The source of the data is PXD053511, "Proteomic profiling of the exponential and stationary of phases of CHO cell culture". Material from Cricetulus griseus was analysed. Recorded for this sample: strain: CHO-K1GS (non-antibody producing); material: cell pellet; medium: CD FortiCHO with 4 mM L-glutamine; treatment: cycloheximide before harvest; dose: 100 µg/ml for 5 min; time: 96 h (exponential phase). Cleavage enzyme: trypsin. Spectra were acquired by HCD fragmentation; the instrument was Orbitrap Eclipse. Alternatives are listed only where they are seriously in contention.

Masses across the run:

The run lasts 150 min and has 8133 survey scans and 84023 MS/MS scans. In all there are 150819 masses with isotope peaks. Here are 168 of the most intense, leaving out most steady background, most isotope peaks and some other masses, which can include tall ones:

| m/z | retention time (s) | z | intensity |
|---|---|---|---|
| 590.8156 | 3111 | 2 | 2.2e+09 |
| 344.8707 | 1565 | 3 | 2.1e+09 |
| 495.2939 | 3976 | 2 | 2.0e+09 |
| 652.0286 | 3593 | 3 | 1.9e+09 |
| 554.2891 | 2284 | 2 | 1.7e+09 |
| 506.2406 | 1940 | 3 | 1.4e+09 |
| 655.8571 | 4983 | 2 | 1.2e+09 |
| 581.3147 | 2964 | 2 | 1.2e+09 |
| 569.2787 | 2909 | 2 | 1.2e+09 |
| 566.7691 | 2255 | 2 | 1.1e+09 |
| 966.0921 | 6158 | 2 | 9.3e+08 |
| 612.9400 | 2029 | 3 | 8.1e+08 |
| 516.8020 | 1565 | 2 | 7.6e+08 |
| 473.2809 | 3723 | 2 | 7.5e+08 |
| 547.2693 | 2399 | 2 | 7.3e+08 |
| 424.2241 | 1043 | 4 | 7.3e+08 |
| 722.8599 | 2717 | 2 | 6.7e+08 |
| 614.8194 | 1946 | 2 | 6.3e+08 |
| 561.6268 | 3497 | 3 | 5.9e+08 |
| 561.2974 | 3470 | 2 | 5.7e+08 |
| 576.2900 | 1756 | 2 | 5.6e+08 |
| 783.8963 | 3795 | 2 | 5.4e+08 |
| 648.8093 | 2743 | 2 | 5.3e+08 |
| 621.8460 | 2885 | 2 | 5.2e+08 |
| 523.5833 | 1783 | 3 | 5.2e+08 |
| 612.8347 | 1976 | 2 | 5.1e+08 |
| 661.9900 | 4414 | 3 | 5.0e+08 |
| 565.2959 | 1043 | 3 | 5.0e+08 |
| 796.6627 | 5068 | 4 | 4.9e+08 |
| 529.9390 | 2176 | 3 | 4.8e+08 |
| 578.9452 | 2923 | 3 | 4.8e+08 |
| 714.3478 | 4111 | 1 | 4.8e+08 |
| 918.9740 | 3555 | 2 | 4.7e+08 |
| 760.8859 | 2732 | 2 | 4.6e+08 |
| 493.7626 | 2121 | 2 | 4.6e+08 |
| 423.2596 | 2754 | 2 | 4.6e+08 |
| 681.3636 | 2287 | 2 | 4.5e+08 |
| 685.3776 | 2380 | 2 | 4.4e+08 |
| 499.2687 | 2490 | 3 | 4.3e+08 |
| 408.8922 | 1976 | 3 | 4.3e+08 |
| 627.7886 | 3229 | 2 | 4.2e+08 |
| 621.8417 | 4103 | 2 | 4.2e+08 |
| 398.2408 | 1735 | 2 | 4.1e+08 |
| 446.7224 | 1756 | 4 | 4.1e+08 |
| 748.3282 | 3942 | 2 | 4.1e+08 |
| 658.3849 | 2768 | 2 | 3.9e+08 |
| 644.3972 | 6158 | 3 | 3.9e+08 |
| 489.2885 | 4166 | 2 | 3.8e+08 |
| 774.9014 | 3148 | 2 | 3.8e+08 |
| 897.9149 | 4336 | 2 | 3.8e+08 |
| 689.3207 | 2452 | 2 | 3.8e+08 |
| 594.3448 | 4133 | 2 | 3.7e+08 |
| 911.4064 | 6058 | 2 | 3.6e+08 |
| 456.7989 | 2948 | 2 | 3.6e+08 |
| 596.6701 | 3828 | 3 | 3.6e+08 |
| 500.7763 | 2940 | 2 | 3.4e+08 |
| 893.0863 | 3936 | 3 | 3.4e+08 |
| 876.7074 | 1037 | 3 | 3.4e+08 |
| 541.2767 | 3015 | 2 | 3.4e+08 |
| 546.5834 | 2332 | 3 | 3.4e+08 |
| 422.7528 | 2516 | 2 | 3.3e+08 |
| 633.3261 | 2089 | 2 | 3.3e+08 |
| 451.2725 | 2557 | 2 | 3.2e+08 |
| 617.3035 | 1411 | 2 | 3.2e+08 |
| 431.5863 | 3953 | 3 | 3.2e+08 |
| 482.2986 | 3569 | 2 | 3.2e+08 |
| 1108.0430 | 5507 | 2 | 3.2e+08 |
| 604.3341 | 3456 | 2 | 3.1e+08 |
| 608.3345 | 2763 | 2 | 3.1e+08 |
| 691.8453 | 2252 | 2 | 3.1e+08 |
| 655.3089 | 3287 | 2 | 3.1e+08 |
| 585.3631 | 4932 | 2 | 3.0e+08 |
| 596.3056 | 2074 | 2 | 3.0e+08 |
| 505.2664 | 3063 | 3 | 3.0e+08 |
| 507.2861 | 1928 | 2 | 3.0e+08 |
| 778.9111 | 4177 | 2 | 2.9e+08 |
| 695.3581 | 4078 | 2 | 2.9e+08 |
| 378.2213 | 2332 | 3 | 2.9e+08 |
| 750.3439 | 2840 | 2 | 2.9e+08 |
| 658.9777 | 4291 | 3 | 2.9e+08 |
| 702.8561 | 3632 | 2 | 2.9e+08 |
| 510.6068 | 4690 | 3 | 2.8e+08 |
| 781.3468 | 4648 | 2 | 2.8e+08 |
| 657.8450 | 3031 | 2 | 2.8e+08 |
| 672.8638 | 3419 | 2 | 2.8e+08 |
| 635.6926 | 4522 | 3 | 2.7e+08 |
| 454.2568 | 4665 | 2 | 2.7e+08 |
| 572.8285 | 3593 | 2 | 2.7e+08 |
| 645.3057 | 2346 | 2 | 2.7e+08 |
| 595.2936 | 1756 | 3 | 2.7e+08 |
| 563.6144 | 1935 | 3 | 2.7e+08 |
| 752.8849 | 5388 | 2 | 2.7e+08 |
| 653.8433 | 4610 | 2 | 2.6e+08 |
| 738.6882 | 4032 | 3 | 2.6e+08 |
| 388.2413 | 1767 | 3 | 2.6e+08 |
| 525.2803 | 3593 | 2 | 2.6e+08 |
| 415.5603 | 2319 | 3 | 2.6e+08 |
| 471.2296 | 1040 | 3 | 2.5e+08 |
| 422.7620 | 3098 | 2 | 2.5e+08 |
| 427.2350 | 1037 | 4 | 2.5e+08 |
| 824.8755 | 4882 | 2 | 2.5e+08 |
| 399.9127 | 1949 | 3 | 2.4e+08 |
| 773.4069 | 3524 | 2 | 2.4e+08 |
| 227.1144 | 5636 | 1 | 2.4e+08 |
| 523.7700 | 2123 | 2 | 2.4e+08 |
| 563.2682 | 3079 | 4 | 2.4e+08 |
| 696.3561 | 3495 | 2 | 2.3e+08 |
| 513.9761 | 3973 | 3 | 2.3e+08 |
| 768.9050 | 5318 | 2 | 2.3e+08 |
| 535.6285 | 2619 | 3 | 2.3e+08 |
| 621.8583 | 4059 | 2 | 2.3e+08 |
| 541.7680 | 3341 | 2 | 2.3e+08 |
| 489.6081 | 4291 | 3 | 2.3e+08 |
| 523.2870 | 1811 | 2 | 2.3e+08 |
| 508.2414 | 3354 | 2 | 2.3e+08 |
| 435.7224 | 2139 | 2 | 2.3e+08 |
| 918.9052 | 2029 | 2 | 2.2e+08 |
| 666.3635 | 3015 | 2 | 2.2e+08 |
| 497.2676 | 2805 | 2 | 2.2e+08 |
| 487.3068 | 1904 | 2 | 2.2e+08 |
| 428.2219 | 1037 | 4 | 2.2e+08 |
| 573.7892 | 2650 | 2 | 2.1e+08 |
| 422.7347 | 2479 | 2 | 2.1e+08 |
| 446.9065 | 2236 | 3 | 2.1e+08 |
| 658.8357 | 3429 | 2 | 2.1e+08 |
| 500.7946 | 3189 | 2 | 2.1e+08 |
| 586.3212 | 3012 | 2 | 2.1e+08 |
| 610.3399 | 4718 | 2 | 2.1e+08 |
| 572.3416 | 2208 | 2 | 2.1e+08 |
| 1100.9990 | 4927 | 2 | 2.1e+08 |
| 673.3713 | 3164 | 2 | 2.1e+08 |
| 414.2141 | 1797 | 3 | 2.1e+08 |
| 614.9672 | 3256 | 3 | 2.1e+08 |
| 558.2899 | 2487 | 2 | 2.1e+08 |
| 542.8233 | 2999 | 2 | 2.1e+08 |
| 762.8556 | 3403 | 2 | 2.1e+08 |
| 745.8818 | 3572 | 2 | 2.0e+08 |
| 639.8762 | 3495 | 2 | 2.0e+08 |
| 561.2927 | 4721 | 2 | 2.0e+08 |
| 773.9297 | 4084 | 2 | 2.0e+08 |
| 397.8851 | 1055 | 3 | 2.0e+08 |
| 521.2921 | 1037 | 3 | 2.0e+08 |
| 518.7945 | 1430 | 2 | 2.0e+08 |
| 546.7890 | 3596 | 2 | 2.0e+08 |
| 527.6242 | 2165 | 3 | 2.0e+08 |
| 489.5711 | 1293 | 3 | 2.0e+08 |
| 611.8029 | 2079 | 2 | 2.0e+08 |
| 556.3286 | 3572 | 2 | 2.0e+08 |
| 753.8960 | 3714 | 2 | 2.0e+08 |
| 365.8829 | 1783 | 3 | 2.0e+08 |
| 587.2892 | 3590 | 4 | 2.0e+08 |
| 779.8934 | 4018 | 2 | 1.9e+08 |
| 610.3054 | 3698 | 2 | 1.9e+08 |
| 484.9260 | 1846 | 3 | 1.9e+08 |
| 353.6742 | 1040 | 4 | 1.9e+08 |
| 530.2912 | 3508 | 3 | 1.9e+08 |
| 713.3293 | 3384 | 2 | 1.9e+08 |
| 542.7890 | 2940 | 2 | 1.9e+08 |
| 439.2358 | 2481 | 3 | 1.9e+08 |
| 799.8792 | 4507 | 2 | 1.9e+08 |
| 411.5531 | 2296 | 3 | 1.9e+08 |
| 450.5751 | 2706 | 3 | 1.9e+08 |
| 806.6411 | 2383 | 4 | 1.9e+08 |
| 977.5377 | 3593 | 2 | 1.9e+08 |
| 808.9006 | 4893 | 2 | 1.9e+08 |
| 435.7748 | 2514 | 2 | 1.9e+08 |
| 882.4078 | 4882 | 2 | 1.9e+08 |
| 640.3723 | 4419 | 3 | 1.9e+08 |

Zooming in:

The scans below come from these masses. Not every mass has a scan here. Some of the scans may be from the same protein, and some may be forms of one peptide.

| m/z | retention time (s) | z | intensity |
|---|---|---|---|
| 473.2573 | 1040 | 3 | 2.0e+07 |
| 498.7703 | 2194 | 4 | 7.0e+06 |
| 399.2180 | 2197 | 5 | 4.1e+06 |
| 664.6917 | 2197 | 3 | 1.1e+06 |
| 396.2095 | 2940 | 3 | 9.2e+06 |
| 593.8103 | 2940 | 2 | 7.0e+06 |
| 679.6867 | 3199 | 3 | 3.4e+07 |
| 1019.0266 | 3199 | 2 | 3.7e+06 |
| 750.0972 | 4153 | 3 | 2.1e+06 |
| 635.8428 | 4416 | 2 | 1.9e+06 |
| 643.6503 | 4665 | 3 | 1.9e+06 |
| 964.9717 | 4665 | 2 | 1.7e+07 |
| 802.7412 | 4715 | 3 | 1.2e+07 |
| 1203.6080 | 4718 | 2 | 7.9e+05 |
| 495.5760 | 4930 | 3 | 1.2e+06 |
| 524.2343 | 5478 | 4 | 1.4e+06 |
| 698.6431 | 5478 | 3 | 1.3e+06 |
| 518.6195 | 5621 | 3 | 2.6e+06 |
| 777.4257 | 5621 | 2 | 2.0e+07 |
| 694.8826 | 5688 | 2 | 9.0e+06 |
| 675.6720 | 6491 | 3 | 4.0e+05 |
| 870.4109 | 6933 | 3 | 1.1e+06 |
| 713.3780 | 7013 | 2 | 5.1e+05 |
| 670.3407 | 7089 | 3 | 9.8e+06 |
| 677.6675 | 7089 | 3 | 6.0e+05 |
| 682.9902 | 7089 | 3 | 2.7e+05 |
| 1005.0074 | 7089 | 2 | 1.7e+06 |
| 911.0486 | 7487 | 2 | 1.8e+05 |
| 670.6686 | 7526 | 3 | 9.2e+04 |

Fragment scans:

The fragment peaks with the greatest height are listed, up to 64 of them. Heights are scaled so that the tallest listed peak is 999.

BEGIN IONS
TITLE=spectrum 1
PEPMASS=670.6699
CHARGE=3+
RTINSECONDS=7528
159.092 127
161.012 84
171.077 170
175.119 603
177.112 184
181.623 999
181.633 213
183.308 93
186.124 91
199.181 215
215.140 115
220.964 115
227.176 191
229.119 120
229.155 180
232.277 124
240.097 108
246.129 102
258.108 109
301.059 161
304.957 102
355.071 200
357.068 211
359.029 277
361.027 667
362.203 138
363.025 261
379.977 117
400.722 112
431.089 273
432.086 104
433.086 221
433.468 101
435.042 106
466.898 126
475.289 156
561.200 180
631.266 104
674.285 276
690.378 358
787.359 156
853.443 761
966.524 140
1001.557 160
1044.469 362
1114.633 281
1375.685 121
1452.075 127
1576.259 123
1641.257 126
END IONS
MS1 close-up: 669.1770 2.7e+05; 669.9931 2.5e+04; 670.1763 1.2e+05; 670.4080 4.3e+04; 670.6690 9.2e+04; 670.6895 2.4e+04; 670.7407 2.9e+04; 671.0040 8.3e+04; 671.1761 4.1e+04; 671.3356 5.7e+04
Ion assignments:
362.203,y3 +QSK
475.289,y4 +I
690.378,y6 +SQ
853.443,y7 +Y
966.524,y8 +I
561.200,b5
674.285,b6 +I
787.359,b7 +I
1044.469,b9 +QE
Candidate: N[+0.9840]MADQIIQEIYSQIQSK 90%; alternatively NMADQ[+0.9840]IIQEIYSQIQSK 5%
The site of the modification is ambiguous.

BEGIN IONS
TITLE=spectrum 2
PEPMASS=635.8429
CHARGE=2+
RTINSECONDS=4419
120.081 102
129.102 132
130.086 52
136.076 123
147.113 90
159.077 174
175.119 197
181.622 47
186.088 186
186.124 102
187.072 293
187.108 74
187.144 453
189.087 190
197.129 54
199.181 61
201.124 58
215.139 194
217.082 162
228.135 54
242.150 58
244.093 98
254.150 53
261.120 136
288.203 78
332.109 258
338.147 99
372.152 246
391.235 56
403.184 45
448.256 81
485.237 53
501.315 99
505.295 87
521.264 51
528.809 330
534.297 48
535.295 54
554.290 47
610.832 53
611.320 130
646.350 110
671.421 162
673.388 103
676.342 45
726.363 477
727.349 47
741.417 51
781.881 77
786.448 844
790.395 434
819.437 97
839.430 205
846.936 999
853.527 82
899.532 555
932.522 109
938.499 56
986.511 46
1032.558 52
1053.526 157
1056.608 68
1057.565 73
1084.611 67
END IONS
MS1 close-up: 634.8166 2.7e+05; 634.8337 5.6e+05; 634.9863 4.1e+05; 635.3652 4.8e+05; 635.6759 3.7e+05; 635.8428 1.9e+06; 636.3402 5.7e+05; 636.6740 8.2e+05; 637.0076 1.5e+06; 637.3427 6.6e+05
Ion assignments:
175.119,y1 +R
288.203,y2 +L
501.315,y4 +NV
671.421,y6 +GL
786.448,y7 +S[+27.9949]
899.532,y8 +I
1084.611,y10 +GQ
187.072,b2 +DA
244.093,b3 +G
372.152,b4 +Q
485.237,b5 +I
505.295,y9-H2O^2
534.297,y10-NH3^2
159.077,a2
Candidate: DAGQIS[+27.9949]GLNVLR 90%

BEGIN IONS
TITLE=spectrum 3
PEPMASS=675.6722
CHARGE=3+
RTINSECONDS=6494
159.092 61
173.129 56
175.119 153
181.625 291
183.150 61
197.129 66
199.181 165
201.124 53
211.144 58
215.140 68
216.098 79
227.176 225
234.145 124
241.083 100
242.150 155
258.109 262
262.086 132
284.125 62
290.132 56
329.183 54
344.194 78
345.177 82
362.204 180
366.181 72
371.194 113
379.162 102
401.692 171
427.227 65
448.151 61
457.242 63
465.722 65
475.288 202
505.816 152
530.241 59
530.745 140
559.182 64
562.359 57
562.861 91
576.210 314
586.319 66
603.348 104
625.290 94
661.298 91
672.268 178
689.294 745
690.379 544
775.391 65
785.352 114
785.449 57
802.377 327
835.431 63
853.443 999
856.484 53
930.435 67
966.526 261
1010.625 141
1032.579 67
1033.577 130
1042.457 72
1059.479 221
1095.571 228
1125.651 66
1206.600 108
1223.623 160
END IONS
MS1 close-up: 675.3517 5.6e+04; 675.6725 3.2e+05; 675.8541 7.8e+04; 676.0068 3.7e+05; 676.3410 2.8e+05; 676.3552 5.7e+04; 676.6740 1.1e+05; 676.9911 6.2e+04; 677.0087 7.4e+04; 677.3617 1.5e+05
Compared with scan 1, this peptide measures about 15.01 Da heavier. The peaks in common include that scan's y3, y4, y6, y7 and y8. Shifted by that mass: scan 1's b5 to 576.210, b6 to 689.294, b7 to 802.377, b9 to 1059.479.
Ion assignments:
234.145,y2 +SK
362.204,y3 +Q
475.288,y4 +I
603.348,y5 +Q
690.379,y6 +S
853.443,y7 +Y
427.227,y7^2
966.526,y8 +I
1095.571,y9 +E
1223.623,y10 +Q
262.086,b2 +NM[+15.9949]
448.151,b4 +AD
576.210,b5 +Q
689.294,b6 +I
802.377,b7 +I
930.435,b8 +Q
1059.479,b9 +E
344.194,y3-H2O
345.177,y3-NH3
586.319,y5-NH3
835.431,y7-H2O
1206.600,y10-NH3
559.182,b5-NH3
625.290,b6-CH4SO
672.268,b6-NH3
785.352,b7-NH3
1042.457,b9-NH3
661.298,a6
199.181,internal-II-CO
216.098,internal-SQ
227.176,internal-II
242.150,internal-QI
258.109,internal-QE
329.183,internal-SQI
371.194,internal-IQE
379.162,internal-YSQ
457.242,internal-SQIQ
Candidate: NM[+15.9949]ADQIIQEIYSQIQSK 99%

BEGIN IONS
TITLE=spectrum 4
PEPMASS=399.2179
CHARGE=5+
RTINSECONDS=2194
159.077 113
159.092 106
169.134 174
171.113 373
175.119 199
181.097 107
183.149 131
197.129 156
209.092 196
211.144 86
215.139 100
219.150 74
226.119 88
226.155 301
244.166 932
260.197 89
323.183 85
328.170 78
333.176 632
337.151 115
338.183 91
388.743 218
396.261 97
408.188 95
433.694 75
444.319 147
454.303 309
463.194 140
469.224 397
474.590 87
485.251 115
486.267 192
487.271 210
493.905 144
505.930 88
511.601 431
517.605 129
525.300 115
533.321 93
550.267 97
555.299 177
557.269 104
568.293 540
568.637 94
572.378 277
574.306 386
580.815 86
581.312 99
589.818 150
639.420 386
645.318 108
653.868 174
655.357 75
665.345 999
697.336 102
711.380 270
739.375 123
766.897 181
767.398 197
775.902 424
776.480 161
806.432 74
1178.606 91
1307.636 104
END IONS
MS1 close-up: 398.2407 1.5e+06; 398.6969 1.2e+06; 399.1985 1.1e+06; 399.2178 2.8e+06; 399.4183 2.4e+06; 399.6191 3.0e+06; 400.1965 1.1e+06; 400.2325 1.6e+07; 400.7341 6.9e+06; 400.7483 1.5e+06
Ion assignments:
244.166,y2 +PK
454.303,y4 +PL
639.420,y6 +GK
776.480,y7 +H
388.743,y7^2
525.300,y9^2 +SW
589.818,y10^2 +E
653.868,y11^2 +K
711.380,y12^2 +D
474.590,y12^3
775.902,y13^2 +E
517.605,y13^3
555.299,y14^3 +I
574.306,y15^3 +G
171.113,b2 +GI
226.155,y2-H2O
580.815,y10-H2O^2
581.312,y10-NH3^2
766.897,y13-H2O^2
323.183,internal-HGK
396.261,internal-GKPL
159.092,W immonium
767.398,y13-H2O^2 13C
Candidate: GITGIEDKESWHGKPLPK 99%

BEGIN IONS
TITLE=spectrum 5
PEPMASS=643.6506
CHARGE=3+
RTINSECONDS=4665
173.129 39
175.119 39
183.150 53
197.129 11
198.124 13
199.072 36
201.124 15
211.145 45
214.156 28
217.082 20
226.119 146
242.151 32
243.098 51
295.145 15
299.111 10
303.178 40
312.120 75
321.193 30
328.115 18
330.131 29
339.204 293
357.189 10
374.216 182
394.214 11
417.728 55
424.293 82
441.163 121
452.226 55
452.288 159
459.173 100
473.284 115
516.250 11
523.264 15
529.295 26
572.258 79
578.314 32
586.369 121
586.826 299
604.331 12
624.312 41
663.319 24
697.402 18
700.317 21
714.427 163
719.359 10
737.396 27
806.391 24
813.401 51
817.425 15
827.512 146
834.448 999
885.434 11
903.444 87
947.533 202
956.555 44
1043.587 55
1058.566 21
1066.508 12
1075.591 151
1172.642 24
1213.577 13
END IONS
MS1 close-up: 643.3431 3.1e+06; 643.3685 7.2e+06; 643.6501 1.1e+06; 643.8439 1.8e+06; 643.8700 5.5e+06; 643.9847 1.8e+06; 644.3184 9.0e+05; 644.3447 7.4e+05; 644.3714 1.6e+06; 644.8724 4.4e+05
Ion assignments:
604.331,y6
719.359,y7 +D
806.391,y8 +S
903.444,y9 +P
452.226,y9^2
1066.508,y10 +Y
1213.577,y11 +F
201.124,b2 +SI
516.250,b5 +PMS
529.295,y5-H2O
885.434,y9-H2O
173.129,a2
Candidate: SIPMSTVFYPSDGVATEK 90%
Looks chimeric with: LPQLPITNFSR, charge 2, m/z 643.37; its peaks: y1 175.119, b2 211.145, b3 339.204, b4 452.288, y4 523.264, y5 624.312, y6 737.396, y7 834.448, y8 947.533, y9 1075.591, y10 1172.642

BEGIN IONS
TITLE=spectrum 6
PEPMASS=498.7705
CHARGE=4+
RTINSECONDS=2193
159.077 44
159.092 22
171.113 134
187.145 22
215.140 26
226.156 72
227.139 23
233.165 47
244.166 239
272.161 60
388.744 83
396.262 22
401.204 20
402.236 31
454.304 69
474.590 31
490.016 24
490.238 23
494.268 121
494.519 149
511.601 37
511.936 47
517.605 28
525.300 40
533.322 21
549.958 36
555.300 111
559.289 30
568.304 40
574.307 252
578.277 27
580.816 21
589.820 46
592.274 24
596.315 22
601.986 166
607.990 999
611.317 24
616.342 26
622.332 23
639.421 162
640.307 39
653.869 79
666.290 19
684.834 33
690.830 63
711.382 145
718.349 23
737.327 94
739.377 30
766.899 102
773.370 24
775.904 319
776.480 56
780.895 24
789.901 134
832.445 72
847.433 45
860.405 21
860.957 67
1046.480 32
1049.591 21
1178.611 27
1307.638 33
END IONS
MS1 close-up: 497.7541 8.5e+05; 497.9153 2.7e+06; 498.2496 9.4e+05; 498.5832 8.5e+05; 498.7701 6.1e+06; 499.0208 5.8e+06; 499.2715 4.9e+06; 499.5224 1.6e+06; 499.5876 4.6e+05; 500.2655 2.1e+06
Same neutral mass as scan 4, in a different charge state and at about the same time. Recurring here: scan 4's y10^2, y11^2, y12^2, y12^3, y13^2, y13^3, y14^3 and y15^3.
Ion assignments:
244.166,y2 +PK
454.304,y4 +PL
639.421,y6 +GK
776.480,y7 +H
388.744,y7^2
1049.591,y9 +SW
525.300,y9^2
589.820,y10^2 +E
653.869,y11^2 +K
711.382,y12^2 +D
474.590,y12^3
775.904,y13^2 +E
517.605,y13^3
832.445,y14^2 +I
555.300,y14^3
860.957,y15^2 +G
574.307,y15^3
607.990,y16^3 +T
171.113,b2 +GI
272.161,b3 +T
226.156,y2-H2O
227.139,y2-NH3
580.816,y10-H2O^2
766.899,y13-H2O^2
494.268,prec-H2O^4
494.519,prec-NH3^4
159.077,internal-TG
187.145,internal-IT-CO
215.140,internal-IT
396.262,internal-GKPL
401.204,internal-TGIE
159.092,W immonium
Candidate: GITGIEDKESWHGKPLPK 99%

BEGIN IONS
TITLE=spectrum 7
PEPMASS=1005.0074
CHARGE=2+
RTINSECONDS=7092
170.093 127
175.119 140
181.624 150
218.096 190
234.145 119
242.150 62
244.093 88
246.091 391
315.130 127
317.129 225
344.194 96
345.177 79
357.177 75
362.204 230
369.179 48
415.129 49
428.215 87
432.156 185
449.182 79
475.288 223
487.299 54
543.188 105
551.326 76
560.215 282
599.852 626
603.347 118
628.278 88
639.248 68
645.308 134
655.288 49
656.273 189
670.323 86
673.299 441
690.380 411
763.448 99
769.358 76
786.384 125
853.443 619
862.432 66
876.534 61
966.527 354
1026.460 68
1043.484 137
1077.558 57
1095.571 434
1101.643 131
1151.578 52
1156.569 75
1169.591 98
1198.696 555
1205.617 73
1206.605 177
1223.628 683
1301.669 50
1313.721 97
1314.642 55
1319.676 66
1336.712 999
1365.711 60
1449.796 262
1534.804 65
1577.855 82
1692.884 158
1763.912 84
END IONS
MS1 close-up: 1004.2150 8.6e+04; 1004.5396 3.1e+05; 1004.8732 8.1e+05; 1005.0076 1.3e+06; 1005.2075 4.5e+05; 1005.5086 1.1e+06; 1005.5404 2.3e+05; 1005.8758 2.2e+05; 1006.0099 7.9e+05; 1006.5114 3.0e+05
Compared with scan 1, this peptide measures about 0.99 Da lighter. The peaks in common include scan 1's y3, y4, y6, y7 and y8. Shifted by that mass: scan 1's b5 to 560.215, b6 to 673.299, b7 to 786.384, b9 to 1043.484.
Ion assignments:
234.145,y2 +SK
362.204,y3 +Q
475.288,y4 +I
603.347,y5 +Q
690.380,y6 +S
853.443,y7 +Y
966.527,y8 +I
1095.571,y9 +E
1223.628,y10 +Q
1336.712,y11 +I
1449.796,y12 +I
1577.855,y13 +Q
1692.884,y14 +D
1763.912,y15 +A
246.091,b2 +NM
317.129,b3 +A
432.156,b4 +D
560.215,b5 +Q
673.299,b6 +I
786.384,b7 +I
1043.484,b9 +QE
1156.569,b10 +I
344.194,y3-H2O
345.177,y3-NH3
1077.558,y9-H2O
1205.617,y10-H2O
1206.605,y10-NH3
1319.676,y11-NH3
415.129,b4-NH3
543.188,b5-NH3
655.288,b6-H2O
656.273,b6-NH3
769.358,b7-NH3
1026.460,b9-NH3
218.096,a2
645.308,a6
242.150,internal-QI
244.093,internal-DQ
315.130,internal-ADQ
357.177,internal-DQI
428.215,internal-ADQI
Candidate: NMADQIIQEIYSQIQSK 99%
Looks chimeric with: GLLSEPGPSSLMPVLGYDPPQLYLAQLR, charge 3, m/z 1004.54; its peaks: y1 175.119, y4 487.299, y6 763.448, y7 876.534, y9 1101.643, b12 1169.591, y10 1198.696, y11 1313.721, b14 1365.711

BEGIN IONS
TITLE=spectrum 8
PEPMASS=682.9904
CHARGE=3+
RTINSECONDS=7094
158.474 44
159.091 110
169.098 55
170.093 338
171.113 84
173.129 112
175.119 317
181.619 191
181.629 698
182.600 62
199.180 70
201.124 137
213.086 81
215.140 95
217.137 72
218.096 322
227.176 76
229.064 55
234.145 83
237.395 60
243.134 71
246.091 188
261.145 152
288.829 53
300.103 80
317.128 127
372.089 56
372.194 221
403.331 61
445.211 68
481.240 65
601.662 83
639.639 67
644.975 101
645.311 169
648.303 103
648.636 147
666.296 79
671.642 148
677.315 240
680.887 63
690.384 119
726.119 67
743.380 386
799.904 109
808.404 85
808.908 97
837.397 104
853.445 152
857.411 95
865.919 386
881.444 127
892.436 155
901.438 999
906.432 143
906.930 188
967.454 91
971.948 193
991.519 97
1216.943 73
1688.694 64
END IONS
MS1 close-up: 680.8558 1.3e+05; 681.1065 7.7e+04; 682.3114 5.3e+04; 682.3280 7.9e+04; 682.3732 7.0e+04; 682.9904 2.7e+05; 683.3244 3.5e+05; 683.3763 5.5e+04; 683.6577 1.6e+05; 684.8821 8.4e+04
Ion assignments:
234.145,y2 +SK
690.384,y6
853.445,y7 +Y
808.404,y13^2
865.919,y14^2 +D
901.438,y15^2 +A
644.975,y16^3 +M
246.091,b2 +NM
317.128,b3 +A
857.411,y14-NH3^2
892.436,y15-H2O^2
229.064,b2-NH3
300.103,b3-NH3
218.096,a2
677.315,prec-NH3^3
645.311,y16^3 13C
808.908,y13^2 13C
Candidate: NMADQIIQEIYSQIQSK, carrying a calcium ion in place of two protons (+37.947 Da) at an undetermined site 40%

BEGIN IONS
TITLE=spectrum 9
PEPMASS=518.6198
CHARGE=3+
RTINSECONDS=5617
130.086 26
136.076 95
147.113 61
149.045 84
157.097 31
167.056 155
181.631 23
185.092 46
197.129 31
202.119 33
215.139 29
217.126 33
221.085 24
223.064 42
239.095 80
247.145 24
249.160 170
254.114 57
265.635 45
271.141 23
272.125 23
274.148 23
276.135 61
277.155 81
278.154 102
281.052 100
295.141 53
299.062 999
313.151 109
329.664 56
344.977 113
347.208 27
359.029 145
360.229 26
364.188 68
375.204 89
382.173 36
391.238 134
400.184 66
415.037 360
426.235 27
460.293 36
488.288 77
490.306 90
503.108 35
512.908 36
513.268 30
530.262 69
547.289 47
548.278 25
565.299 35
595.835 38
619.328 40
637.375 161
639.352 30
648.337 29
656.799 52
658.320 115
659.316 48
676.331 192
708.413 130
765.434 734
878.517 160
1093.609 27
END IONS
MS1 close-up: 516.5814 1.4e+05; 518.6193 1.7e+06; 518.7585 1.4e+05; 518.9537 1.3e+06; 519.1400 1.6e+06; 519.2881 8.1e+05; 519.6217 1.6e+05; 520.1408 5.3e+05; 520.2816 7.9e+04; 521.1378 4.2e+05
Ion assignments:
147.113,y1 +K
278.154,y2 +M
391.238,y3 +L
490.306,y4 +V
637.375,y5 +F
708.413,y6 +A
765.434,y7 +G
878.517,y8 +I
1093.609,y10 +SQ
595.835,y11^2 +P
639.352,y12^2 +S
277.155,b2 +LY
364.188,b3 +S
548.278,b5 +PS
676.331,b6 +Q
130.086,y1-NH3
530.262,b5-H2O
658.320,b6-H2O
249.160,a2
648.337,a6
157.097,internal-SP-CO
185.092,internal-SP
247.145,internal-FV
254.114,internal-SPS-H2O
272.125,internal-SPS
276.135,internal-GAF
295.141,internal-PSQ-H2O
313.151,internal-PSQ
360.229,internal-FVL
375.204,internal-GAFV
400.184,internal-SPSQ
426.235,internal-PSQI
136.076,Y immonium
Candidate: LYSPSQIGAFVLMK 99%

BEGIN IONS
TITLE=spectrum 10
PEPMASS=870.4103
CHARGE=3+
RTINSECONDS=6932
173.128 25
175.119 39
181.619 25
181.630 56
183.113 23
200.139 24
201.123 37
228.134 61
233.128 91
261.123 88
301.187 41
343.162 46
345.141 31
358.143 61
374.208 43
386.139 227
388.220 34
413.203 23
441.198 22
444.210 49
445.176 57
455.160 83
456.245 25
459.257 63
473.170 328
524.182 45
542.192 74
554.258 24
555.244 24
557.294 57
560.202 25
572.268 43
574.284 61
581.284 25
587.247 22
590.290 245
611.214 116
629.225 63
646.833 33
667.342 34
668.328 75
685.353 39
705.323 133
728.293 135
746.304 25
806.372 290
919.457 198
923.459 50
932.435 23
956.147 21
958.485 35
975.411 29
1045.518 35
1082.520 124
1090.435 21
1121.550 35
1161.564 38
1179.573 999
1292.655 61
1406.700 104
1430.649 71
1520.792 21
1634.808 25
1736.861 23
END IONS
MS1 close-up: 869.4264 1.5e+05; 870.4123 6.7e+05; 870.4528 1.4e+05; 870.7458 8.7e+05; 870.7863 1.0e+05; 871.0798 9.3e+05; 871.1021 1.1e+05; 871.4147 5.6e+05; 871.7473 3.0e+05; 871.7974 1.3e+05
Ion assignments:
301.187,y3 +GPK
388.220,y4 +S
459.257,y5 +A
574.284,y6 +D
705.323,y7 +M
806.372,y8 +T
919.457,y9 +L
1082.520,y10 +Y
1179.573,y11 +P
590.290,y11^2
1292.655,y12 +L
646.833,y12^2
1406.700,y13 +N
1634.808,y15 +DI
386.139,b3 +C[+39.9949]EL
473.170,b4 +S
560.202,b5 +S
746.304,b7 +SV
975.411,b9 +QT
1090.435,b10 +D
1430.649,b13 +INL
1161.564,y11-H2O
581.284,y11-H2O^2
923.459,y17-H2O^2
455.160,b4-H2O
542.192,b5-H2O
629.225,b6-H2O
728.293,b7-H2O
358.143,a3
445.176,a4
173.128,internal-LS-CO
183.113,internal-LS-H2O
200.139,internal-VQ-CO
201.123,internal-LS
228.134,internal-VQ
233.128,internal-PY-CO
261.123,internal-PY
343.162,internal-DIN
345.141,internal-QTD
374.208,internal-LPY
444.210,internal-VQTD
456.245,internal-DINL
Candidate: C[+39.9949]ELSSSVQTDINLPYLTMDASGPK 70%

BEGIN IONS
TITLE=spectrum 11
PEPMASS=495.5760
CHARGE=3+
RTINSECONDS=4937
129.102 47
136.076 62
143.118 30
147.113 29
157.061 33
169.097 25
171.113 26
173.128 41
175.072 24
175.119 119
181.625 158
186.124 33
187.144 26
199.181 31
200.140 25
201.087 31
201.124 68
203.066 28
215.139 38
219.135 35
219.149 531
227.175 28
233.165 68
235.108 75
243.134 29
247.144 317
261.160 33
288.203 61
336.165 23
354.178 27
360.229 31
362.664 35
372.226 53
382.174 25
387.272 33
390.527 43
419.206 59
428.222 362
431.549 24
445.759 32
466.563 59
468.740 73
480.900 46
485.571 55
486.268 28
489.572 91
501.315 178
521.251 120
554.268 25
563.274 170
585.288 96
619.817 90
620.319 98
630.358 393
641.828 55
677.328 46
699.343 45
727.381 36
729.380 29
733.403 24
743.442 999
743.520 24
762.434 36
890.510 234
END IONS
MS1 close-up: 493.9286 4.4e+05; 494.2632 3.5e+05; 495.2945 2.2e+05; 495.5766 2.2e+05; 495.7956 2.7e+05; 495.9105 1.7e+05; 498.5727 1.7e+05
Ion assignments:
175.119,y1 +R
521.251,y5
620.319,y6 +V
733.403,y7 +L
585.288,y11^2
390.527,y11^3
641.828,y12^2 +I
428.222,y12^3
699.343,y13^2 +D
466.563,y13^3
203.066,b2 +SD
175.072,a2
489.572,prec-H2O^3
Candidate: SDIGEVILVGGMTR, carrying a calcium ion in place of two protons (+37.947 Da) at an undetermined site 40%

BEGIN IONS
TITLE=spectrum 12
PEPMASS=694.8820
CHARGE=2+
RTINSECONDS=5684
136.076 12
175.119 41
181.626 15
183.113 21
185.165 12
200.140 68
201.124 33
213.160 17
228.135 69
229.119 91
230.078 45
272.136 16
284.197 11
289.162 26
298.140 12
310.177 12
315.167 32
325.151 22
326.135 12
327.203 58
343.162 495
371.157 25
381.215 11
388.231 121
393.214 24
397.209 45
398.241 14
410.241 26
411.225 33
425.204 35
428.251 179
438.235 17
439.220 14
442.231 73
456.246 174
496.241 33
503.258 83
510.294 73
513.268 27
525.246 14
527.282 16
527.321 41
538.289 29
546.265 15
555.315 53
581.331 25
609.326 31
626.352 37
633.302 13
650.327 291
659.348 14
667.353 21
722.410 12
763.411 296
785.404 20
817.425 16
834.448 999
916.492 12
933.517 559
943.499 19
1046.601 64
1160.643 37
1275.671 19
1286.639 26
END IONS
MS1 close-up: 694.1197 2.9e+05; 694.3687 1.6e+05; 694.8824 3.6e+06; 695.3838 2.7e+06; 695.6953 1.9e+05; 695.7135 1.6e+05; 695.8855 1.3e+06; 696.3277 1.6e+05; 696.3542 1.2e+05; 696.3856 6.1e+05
Ion assignments:
175.119,y1 +R
289.162,y2 +N
388.231,y3 +V
503.258,y4 +D
650.327,y5 +F
763.411,y6 +I
834.448,y7 +A
933.517,y8 +V
1046.601,y9 +L
1160.643,y10 +N
1275.671,y11 +D
229.119,b2 +LD
343.162,b3 +N
456.246,b4 +L
555.315,b5 +V
626.352,b6 +A
272.136,y2-NH3
633.302,y5-NH3
817.425,y7-NH3
916.492,y8-NH3
325.151,b3-H2O
326.135,b3-NH3
438.235,b4-H2O
439.220,b4-NH3
538.289,b5-NH3
609.326,b6-NH3
722.410,b7-NH3
201.124,a2
315.167,a3
428.251,a4
527.321,a5
185.165,internal-LV-CO
200.140,internal-NL-CO
213.160,internal-LV
228.135,internal-NL
230.078,internal-DN
284.197,internal-LVA
327.203,internal-NLV
398.241,internal-NLVA
442.231,internal-DNLV
Candidate: LDNLVAIFDVNR 99%

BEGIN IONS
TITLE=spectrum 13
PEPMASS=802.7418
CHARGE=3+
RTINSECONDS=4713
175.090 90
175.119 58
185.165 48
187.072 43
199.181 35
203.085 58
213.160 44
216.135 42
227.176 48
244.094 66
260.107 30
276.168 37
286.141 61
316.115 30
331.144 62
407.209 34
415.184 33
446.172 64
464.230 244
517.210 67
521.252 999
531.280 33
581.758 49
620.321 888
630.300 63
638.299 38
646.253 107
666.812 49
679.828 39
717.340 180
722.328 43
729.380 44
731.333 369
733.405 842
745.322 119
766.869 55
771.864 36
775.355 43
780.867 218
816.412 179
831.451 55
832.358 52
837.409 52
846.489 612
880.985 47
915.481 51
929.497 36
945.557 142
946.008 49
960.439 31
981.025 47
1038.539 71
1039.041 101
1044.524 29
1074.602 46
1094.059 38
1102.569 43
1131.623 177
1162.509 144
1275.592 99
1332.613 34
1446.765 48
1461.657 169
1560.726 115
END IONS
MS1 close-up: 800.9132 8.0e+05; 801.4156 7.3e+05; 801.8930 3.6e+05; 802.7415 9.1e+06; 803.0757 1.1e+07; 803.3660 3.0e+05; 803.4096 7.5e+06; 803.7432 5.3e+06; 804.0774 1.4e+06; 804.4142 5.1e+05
Ion assignments:
175.119,y1 +R
276.168,y2 +T
407.209,y3 +M
464.230,y4 +G
521.252,y5 +G
620.321,y6 +V
733.405,y7 +L
846.489,y8 +I
945.557,y9 +V
1074.602,y10 +E
1131.623,y11 +G
1446.765,y14 +SDI
831.451,y16^2 +SK
880.985,y17^2 +V
981.025,y19^2 +AE
1038.539,y20^2 +D
1102.569,y21^2 +Q
203.085,b2 +AM
331.144,b3 +Q
446.172,b4 +D
517.210,b5 +A
646.253,b6 +E
745.322,b7 +V
832.358,b8 +S
1162.509,b11 +KSD
581.758,b11^2
1275.592,b12 +I
638.299,b12^2
1332.613,b13 +G
666.812,b13^2
1461.657,b14 +E
731.333,b14^2
1560.726,b15 +V
780.867,b15^2
837.409,b16^2 +I
1094.059,y21-NH3^2
722.328,b14-H2O^2
771.864,b15-H2O^2
175.090,a2
185.165,internal-VI-CO
187.072,internal-DA
199.181,internal-IL-CO
213.160,internal-VI
216.135,internal-SK
227.176,internal-IL
244.094,internal-QD
260.107,internal-MQ
286.141,internal-DIG
316.115,internal-DAE
415.184,internal-DAEV
1039.041,y20^2 13C
Candidate: AMQDAEVSKSDIGEVILVGGMTR 99%

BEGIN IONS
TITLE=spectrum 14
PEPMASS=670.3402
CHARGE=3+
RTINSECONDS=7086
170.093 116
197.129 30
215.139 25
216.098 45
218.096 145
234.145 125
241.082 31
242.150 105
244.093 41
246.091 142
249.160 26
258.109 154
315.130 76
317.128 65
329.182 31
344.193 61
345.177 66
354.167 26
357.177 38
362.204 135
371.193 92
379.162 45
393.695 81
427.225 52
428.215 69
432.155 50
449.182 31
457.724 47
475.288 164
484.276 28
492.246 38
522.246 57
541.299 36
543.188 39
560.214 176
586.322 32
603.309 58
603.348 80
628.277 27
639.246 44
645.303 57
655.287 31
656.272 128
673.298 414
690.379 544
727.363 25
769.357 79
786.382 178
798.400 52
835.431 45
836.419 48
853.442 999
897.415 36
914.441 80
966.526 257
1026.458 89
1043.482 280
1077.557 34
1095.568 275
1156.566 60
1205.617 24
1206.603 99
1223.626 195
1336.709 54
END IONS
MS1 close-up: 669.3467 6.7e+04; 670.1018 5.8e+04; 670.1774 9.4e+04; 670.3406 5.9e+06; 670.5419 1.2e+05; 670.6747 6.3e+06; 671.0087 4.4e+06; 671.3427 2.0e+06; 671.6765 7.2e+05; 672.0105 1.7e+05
The same neutral mass as scan 7, in a different charge state and at about the same time. Shared peaks include scan 7's y4, y5, y6, y7, y8, y9, y10 and y11.
Ion assignments:
234.145,y2 +SK
362.204,y3 +Q
475.288,y4 +I
603.348,y5 +Q
690.379,y6 +S
853.442,y7 +Y
427.225,y7^2
966.526,y8 +I
1095.568,y9 +E
1223.626,y10 +Q
1336.709,y11 +I
246.091,b2 +NM
317.128,b3 +A
432.155,b4 +D
560.214,b5 +Q
673.298,b6 +I
786.382,b7 +I
914.441,b8 +Q
1043.482,b9 +E
1156.566,b10 +I
344.193,y3-H2O
345.177,y3-NH3
586.322,y5-NH3
835.431,y7-H2O
836.419,y7-NH3
1077.557,y9-H2O
1205.617,y10-H2O
1206.603,y10-NH3
603.309,y10-H2O^2
543.188,b5-NH3
655.287,b6-H2O
656.272,b6-NH3
769.357,b7-NH3
897.415,b8-NH3
1026.458,b9-NH3
218.096,a2
645.303,a6
216.098,internal-SQ
242.150,internal-QI
244.093,internal-DQ
258.109,internal-QE
315.130,internal-ADQ
329.182,internal-SQI
357.177,internal-DQI
371.193,internal-IQE
379.162,internal-YSQ
428.215,internal-ADQI
484.276,internal-IIQE
492.246,internal-IYSQ
Candidate: NMADQIIQEIYSQIQSK 99%

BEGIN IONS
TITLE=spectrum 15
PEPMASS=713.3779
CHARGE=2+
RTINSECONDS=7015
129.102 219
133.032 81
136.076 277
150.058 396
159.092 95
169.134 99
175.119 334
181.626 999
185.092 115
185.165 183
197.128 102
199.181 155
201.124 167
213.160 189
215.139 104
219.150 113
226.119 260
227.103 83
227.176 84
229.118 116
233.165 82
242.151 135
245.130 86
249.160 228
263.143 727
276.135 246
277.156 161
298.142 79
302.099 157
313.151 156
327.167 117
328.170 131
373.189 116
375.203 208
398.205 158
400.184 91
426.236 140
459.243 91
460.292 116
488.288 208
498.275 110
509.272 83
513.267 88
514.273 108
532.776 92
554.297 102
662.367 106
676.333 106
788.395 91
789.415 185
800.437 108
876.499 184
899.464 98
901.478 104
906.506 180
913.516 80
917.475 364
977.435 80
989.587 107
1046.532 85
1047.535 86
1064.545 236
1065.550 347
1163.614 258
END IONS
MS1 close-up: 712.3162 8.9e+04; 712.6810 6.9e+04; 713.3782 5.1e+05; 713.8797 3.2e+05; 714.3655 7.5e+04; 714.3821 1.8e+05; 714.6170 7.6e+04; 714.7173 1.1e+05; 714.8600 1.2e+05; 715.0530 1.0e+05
Against scan 9, the neutral mass is about 128.10 Da lighter. Shared peaks include scan 9's b2 and b6. Moved by the same mass: that scan's y2 to 150.058 (y1 here), y3 to 263.143 (y2 here).
Ion assignments:
150.058,y1 +M
263.143,y2 +L
277.156,b2 +LY
676.333,b6
789.415,b7 +I
917.475,b9 +GA
1064.545,b10 +F
1163.614,b11 +V
245.130,y2-H2O
899.464,b9-H2O
1046.532,b10-H2O
249.160,a2
242.151,internal-IGA
276.135,internal-GAF
313.151,internal-PSQ
375.203,internal-GAFV
400.184,internal-SPSQ
426.236,internal-PSQI
554.297,internal-PSQIGA
136.076,Y immonium
1047.535,b10-H2O 13C
Candidate: LYSPSQIGAFVLM 99%

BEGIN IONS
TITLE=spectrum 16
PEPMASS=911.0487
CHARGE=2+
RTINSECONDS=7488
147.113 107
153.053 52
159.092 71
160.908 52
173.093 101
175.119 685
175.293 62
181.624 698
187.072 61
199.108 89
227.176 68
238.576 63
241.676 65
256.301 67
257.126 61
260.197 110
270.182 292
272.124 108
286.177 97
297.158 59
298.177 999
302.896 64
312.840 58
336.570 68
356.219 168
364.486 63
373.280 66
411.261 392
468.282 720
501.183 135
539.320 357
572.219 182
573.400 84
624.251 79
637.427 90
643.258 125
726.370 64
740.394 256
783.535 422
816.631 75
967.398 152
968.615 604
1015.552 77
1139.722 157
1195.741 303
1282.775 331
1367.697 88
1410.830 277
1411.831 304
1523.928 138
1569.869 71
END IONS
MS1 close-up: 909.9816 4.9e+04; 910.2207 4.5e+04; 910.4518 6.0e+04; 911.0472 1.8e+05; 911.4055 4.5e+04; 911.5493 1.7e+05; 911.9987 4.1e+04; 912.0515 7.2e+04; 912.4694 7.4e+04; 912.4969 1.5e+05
Ion assignments: none
Candidate: unassigned

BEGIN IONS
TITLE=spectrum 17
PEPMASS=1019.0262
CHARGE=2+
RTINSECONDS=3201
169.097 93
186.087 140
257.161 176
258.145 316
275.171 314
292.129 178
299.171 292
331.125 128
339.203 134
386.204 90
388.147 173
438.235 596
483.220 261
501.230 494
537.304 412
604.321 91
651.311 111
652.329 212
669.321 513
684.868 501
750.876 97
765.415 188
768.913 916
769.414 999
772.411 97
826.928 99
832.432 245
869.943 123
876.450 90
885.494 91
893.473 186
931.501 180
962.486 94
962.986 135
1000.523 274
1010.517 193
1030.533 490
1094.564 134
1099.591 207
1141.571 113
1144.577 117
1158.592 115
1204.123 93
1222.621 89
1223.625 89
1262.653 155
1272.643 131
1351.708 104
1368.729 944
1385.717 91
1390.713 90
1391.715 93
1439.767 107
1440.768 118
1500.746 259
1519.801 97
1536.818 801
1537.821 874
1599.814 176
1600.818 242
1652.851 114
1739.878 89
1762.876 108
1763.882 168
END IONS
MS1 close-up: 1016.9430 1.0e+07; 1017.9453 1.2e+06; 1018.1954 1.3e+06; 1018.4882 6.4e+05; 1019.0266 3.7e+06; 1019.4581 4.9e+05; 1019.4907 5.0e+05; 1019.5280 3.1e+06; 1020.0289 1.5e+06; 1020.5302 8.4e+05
Ion assignments:
275.171,y2 +QK
438.235,y3 +Y
537.304,y4 +V
652.329,y5 +D
765.415,y6 +L
893.473,y7 +Q
1030.533,y8 +H
1158.592,y9 +Q
1368.729,y11 +PL
684.868,y11^2
1439.767,y12 +A
1536.818,y13 +P
768.913,y13^2
869.943,y15^2 +SD
962.486,y17^2 +GQ
299.171,b3 +LGQ
386.204,b4 +S
501.230,b5 +D
669.321,b7 +PA
1144.577,b11
1272.643,b12 +Q
1385.717,b13 +L
1500.746,b14 +D
750.876,b14^2
1599.814,b15 +V
1762.876,b16 +Y
257.161,y2-H2O
258.145,y2-NH3
876.450,y7-NH3
1141.571,y9-NH3
1351.708,y11-NH3
1519.801,y13-NH3
483.220,b5-H2O
651.311,b7-H2O
1010.517,prec-NH3^2
169.097,internal-PA
186.087,internal-GQ
292.129,internal-YQ
331.125,internal-QSD
339.203,internal-PLQ
388.147,internal-GQSD
604.321,internal-PLQHQ
769.414,y13^2 13C
962.986,y17^2 13C
1440.768,y12 13C
1537.821,y13 13C
1600.818,b15 13C
1763.882,b16 13C
Candidate: LGQSDPAPLQHQLDVYQK 99%

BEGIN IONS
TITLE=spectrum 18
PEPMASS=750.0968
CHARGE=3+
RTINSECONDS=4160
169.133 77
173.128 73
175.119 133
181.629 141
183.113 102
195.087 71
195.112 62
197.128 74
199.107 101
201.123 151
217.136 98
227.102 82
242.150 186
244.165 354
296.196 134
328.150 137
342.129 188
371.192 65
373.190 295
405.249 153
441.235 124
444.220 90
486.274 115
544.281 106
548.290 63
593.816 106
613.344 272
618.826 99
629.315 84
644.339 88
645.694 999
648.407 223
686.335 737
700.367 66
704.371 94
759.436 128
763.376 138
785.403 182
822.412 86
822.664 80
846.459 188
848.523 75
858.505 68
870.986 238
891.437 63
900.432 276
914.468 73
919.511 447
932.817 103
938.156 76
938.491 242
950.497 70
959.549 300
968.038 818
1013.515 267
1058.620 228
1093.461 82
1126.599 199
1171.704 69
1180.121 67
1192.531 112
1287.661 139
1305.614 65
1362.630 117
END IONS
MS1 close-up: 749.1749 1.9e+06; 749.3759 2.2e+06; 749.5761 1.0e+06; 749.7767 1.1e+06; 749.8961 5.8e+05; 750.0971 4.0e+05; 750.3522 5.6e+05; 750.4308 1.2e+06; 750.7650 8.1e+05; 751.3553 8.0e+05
Ion assignments:
244.165,y2 +PK
648.407,y6
848.523,y8 +VT
870.986,y17^2
919.511,y18^2 +P
968.038,y19^2 +P
645.694,y19^3
201.123,b2 +VT
183.113,b2-H2O
296.196,b3-H2O
173.128,a2
371.192,internal-PSSV
405.249,internal-IPPP
Candidate: VTIPPPSSVAISNHVTPPPIPK 90%
Looks chimeric with: HGIVEDWDLMER, charge 2, m/z 750.35; its peaks: y1 175.119, b2 195.087, y8 1093.461, y9 1192.531, y10 1305.614, y11 1362.630

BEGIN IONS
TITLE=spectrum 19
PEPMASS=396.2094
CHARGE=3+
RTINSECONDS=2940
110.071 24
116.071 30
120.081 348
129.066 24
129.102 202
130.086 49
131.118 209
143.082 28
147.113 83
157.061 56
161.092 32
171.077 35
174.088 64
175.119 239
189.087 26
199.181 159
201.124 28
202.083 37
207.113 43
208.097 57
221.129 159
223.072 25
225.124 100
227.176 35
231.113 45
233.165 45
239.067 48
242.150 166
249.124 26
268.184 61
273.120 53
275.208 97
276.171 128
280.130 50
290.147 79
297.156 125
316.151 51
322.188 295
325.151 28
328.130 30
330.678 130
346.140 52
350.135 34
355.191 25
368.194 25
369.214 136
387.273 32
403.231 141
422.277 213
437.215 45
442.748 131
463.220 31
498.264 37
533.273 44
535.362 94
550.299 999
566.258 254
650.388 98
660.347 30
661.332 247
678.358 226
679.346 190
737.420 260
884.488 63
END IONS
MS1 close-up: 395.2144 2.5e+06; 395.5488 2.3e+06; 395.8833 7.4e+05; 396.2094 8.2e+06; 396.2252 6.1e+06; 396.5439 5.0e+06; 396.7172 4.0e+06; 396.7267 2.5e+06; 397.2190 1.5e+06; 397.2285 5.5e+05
Ion assignments:
147.113,y1 +K
275.208,y2 +K
422.277,y3 +F
535.362,y4 +I
268.184,y4^2
650.388,y5 +D
737.420,y6 +S
369.214,y6^2
884.488,y7 +F
442.748,y7^2
202.083,b2 +NS
129.102,y1-H2O
130.086,y1-NH3
174.088,a2
316.151,internal-SDI
350.135,internal-FSD
463.220,internal-FSDI
120.081,F immonium
Candidate: NSTFSDIFKK 99%

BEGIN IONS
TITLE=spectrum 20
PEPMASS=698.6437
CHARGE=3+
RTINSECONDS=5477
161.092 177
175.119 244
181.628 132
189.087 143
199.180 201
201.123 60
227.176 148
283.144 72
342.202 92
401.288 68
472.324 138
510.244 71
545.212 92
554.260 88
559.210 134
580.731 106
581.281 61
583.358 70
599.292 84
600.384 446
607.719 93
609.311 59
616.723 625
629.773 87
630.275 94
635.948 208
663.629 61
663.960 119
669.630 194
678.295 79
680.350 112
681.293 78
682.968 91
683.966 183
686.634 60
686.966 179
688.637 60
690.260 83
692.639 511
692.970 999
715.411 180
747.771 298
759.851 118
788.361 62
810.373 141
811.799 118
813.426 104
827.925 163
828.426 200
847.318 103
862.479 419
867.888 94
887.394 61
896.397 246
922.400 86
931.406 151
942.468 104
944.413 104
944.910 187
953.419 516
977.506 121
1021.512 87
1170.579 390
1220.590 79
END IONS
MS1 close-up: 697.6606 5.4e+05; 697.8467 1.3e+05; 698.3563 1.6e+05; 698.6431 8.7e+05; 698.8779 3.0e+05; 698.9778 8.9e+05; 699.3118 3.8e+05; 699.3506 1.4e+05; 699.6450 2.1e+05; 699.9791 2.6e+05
Ion assignments:
175.119,y1 +R
401.288,y3 +LL
472.324,y4 +A
600.384,y5 +Q
715.411,y6 +D
862.479,y7 +F
977.506,y8 +D
629.773,y11^2 +GGE[+37.9469]
759.851,y13^2 +FL
810.373,y14^2 +T
867.888,y15^2 +D
896.397,y16^2 +G
953.419,y17^2 +N
635.948,y17^3
669.630,y18^3 +T
189.087,b2 +ST
583.358,y5-NH3
887.394,y16-H2O^2
944.413,y17-H2O^2
944.910,y17-NH3^2
161.092,a2
692.639,prec-H2O^3
692.970,prec-NH3^3
199.180,internal-LL-CO
227.176,internal-LL
630.275,y11^2 13C
Candidate: STNGDTFLGGEDFDQALLR with a calcium ion in place of two protons (+37.947 Da); the site is not settled 90%

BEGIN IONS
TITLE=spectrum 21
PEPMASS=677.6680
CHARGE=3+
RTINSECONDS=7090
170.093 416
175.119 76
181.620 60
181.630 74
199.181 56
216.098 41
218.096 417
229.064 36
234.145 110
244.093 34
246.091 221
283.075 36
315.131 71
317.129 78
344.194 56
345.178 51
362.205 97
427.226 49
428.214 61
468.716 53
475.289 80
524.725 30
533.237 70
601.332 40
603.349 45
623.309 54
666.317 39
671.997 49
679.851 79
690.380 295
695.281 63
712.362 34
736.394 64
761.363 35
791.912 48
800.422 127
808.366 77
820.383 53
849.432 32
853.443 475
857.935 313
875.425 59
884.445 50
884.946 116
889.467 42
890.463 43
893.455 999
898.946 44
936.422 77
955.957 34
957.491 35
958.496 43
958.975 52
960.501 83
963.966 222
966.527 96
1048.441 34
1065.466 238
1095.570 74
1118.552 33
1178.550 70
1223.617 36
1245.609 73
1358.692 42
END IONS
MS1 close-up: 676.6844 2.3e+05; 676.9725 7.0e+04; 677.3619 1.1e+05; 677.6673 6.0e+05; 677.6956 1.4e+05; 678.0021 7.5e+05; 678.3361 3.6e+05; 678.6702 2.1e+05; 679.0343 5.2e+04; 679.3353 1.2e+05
Ion assignments: none
Candidate: no peptide assigned

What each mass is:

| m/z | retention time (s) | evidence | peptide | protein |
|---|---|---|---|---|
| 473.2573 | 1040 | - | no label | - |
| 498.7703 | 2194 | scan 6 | GITGIEDKESWHGKPLPK | Tkt |
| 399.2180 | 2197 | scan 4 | GITGIEDKESWHGKPLPK | Tkt |
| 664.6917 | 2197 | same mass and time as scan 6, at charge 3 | GITGIEDKESWHGKPLPK | Tkt |
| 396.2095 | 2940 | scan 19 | NSTFSDIFKK | Tkt |
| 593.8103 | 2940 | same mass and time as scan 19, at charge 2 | NSTFSDIFKK | Tkt |
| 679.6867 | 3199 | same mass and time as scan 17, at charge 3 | LGQSDPAPLQHQLDVYQK | Tkt |
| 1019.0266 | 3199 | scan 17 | LGQSDPAPLQHQLDVYQK | Tkt |
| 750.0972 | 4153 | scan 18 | VTIPPPSSVAISNHVTPPPIPK | Necap1 |
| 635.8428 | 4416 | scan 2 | DAGQIS[+27.9949]GLNVLR | HSPA9 |
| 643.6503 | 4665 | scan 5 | SIPMSTVFYPSDGVATEK | Tkt |
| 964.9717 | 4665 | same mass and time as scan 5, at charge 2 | SIPMSTVFYPSDGVATEK | Tkt |
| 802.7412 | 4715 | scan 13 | AMQDAEVSKSDIGEVILVGGMTR | HSPA9 |
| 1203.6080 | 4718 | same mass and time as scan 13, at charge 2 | AMQDAEVSKSDIGEVILVGGMTR | HSPA9 |
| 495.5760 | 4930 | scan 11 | SDIGEVILVGGMTR with a calcium ion in place of two protons (+37.947 Da); the site is not settled (only a guess) | HSPA9, if the peptide is right |
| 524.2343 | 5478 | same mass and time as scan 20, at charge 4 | STNGDTFLGGEDFDQALLR with a calcium ion in place of two protons (+37.947 Da) (unlocalised) | HSPA9 |
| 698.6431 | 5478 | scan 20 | STNGDTFLGGEDFDQALLR + a calcium ion in place of two protons (+37.947 Da) (site open) | HSPA9 |
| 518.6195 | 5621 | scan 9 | LYSPSQIGAFVLMK | HSPA9 |
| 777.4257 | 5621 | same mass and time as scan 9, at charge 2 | LYSPSQIGAFVLMK | HSPA9 |
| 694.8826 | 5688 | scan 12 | LDNLVAIFDVNR | Tkt |
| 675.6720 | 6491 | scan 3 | NM[+15.9949]ADQIIQEIYSQIQSK | Tkt |
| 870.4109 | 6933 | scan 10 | C[+39.9949]ELSSSVQTDINLPYLTMDASGPK (uncertain) | HSPA9, if the peptide is right |
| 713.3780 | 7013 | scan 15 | LYSPSQIGAFVLM | HSPA9 |
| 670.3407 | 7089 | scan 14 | NMADQIIQEIYSQIQSK | Tkt |
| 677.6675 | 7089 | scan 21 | no label | - |
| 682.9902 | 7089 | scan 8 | NMADQIIQEIYSQIQSK with a calcium ion in place of two protons (+37.947 Da) (unlocalised) (only a guess) | Tkt, if the peptide is right |
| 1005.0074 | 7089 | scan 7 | NMADQIIQEIYSQIQSK | Tkt |
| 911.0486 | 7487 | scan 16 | no label | - |
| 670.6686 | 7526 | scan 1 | N[+0.9840]MADQIIQEIYSQIQSK (site uncertain) | Tkt |

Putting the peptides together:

- Scans 1, 3, 4, 5, 6, 7, 12, 14, 17 and 19: 6 peptides of Transketolase (Tkt, G3GUU5). These scans cover residues 175-204, 247-281, 344-353 and 439-456 of its 623 residues. Scan 8 may belong here too.
- Scans 2, 9, 13, 15 and 20: 5 peptides of Stress-70 protein, mitochondrial (HSPA9, O35501). These scans cover residues 160-173, 207-218, 266-284 and 369-391 of its 679 residues. Scans 10 and 11 may belong here too.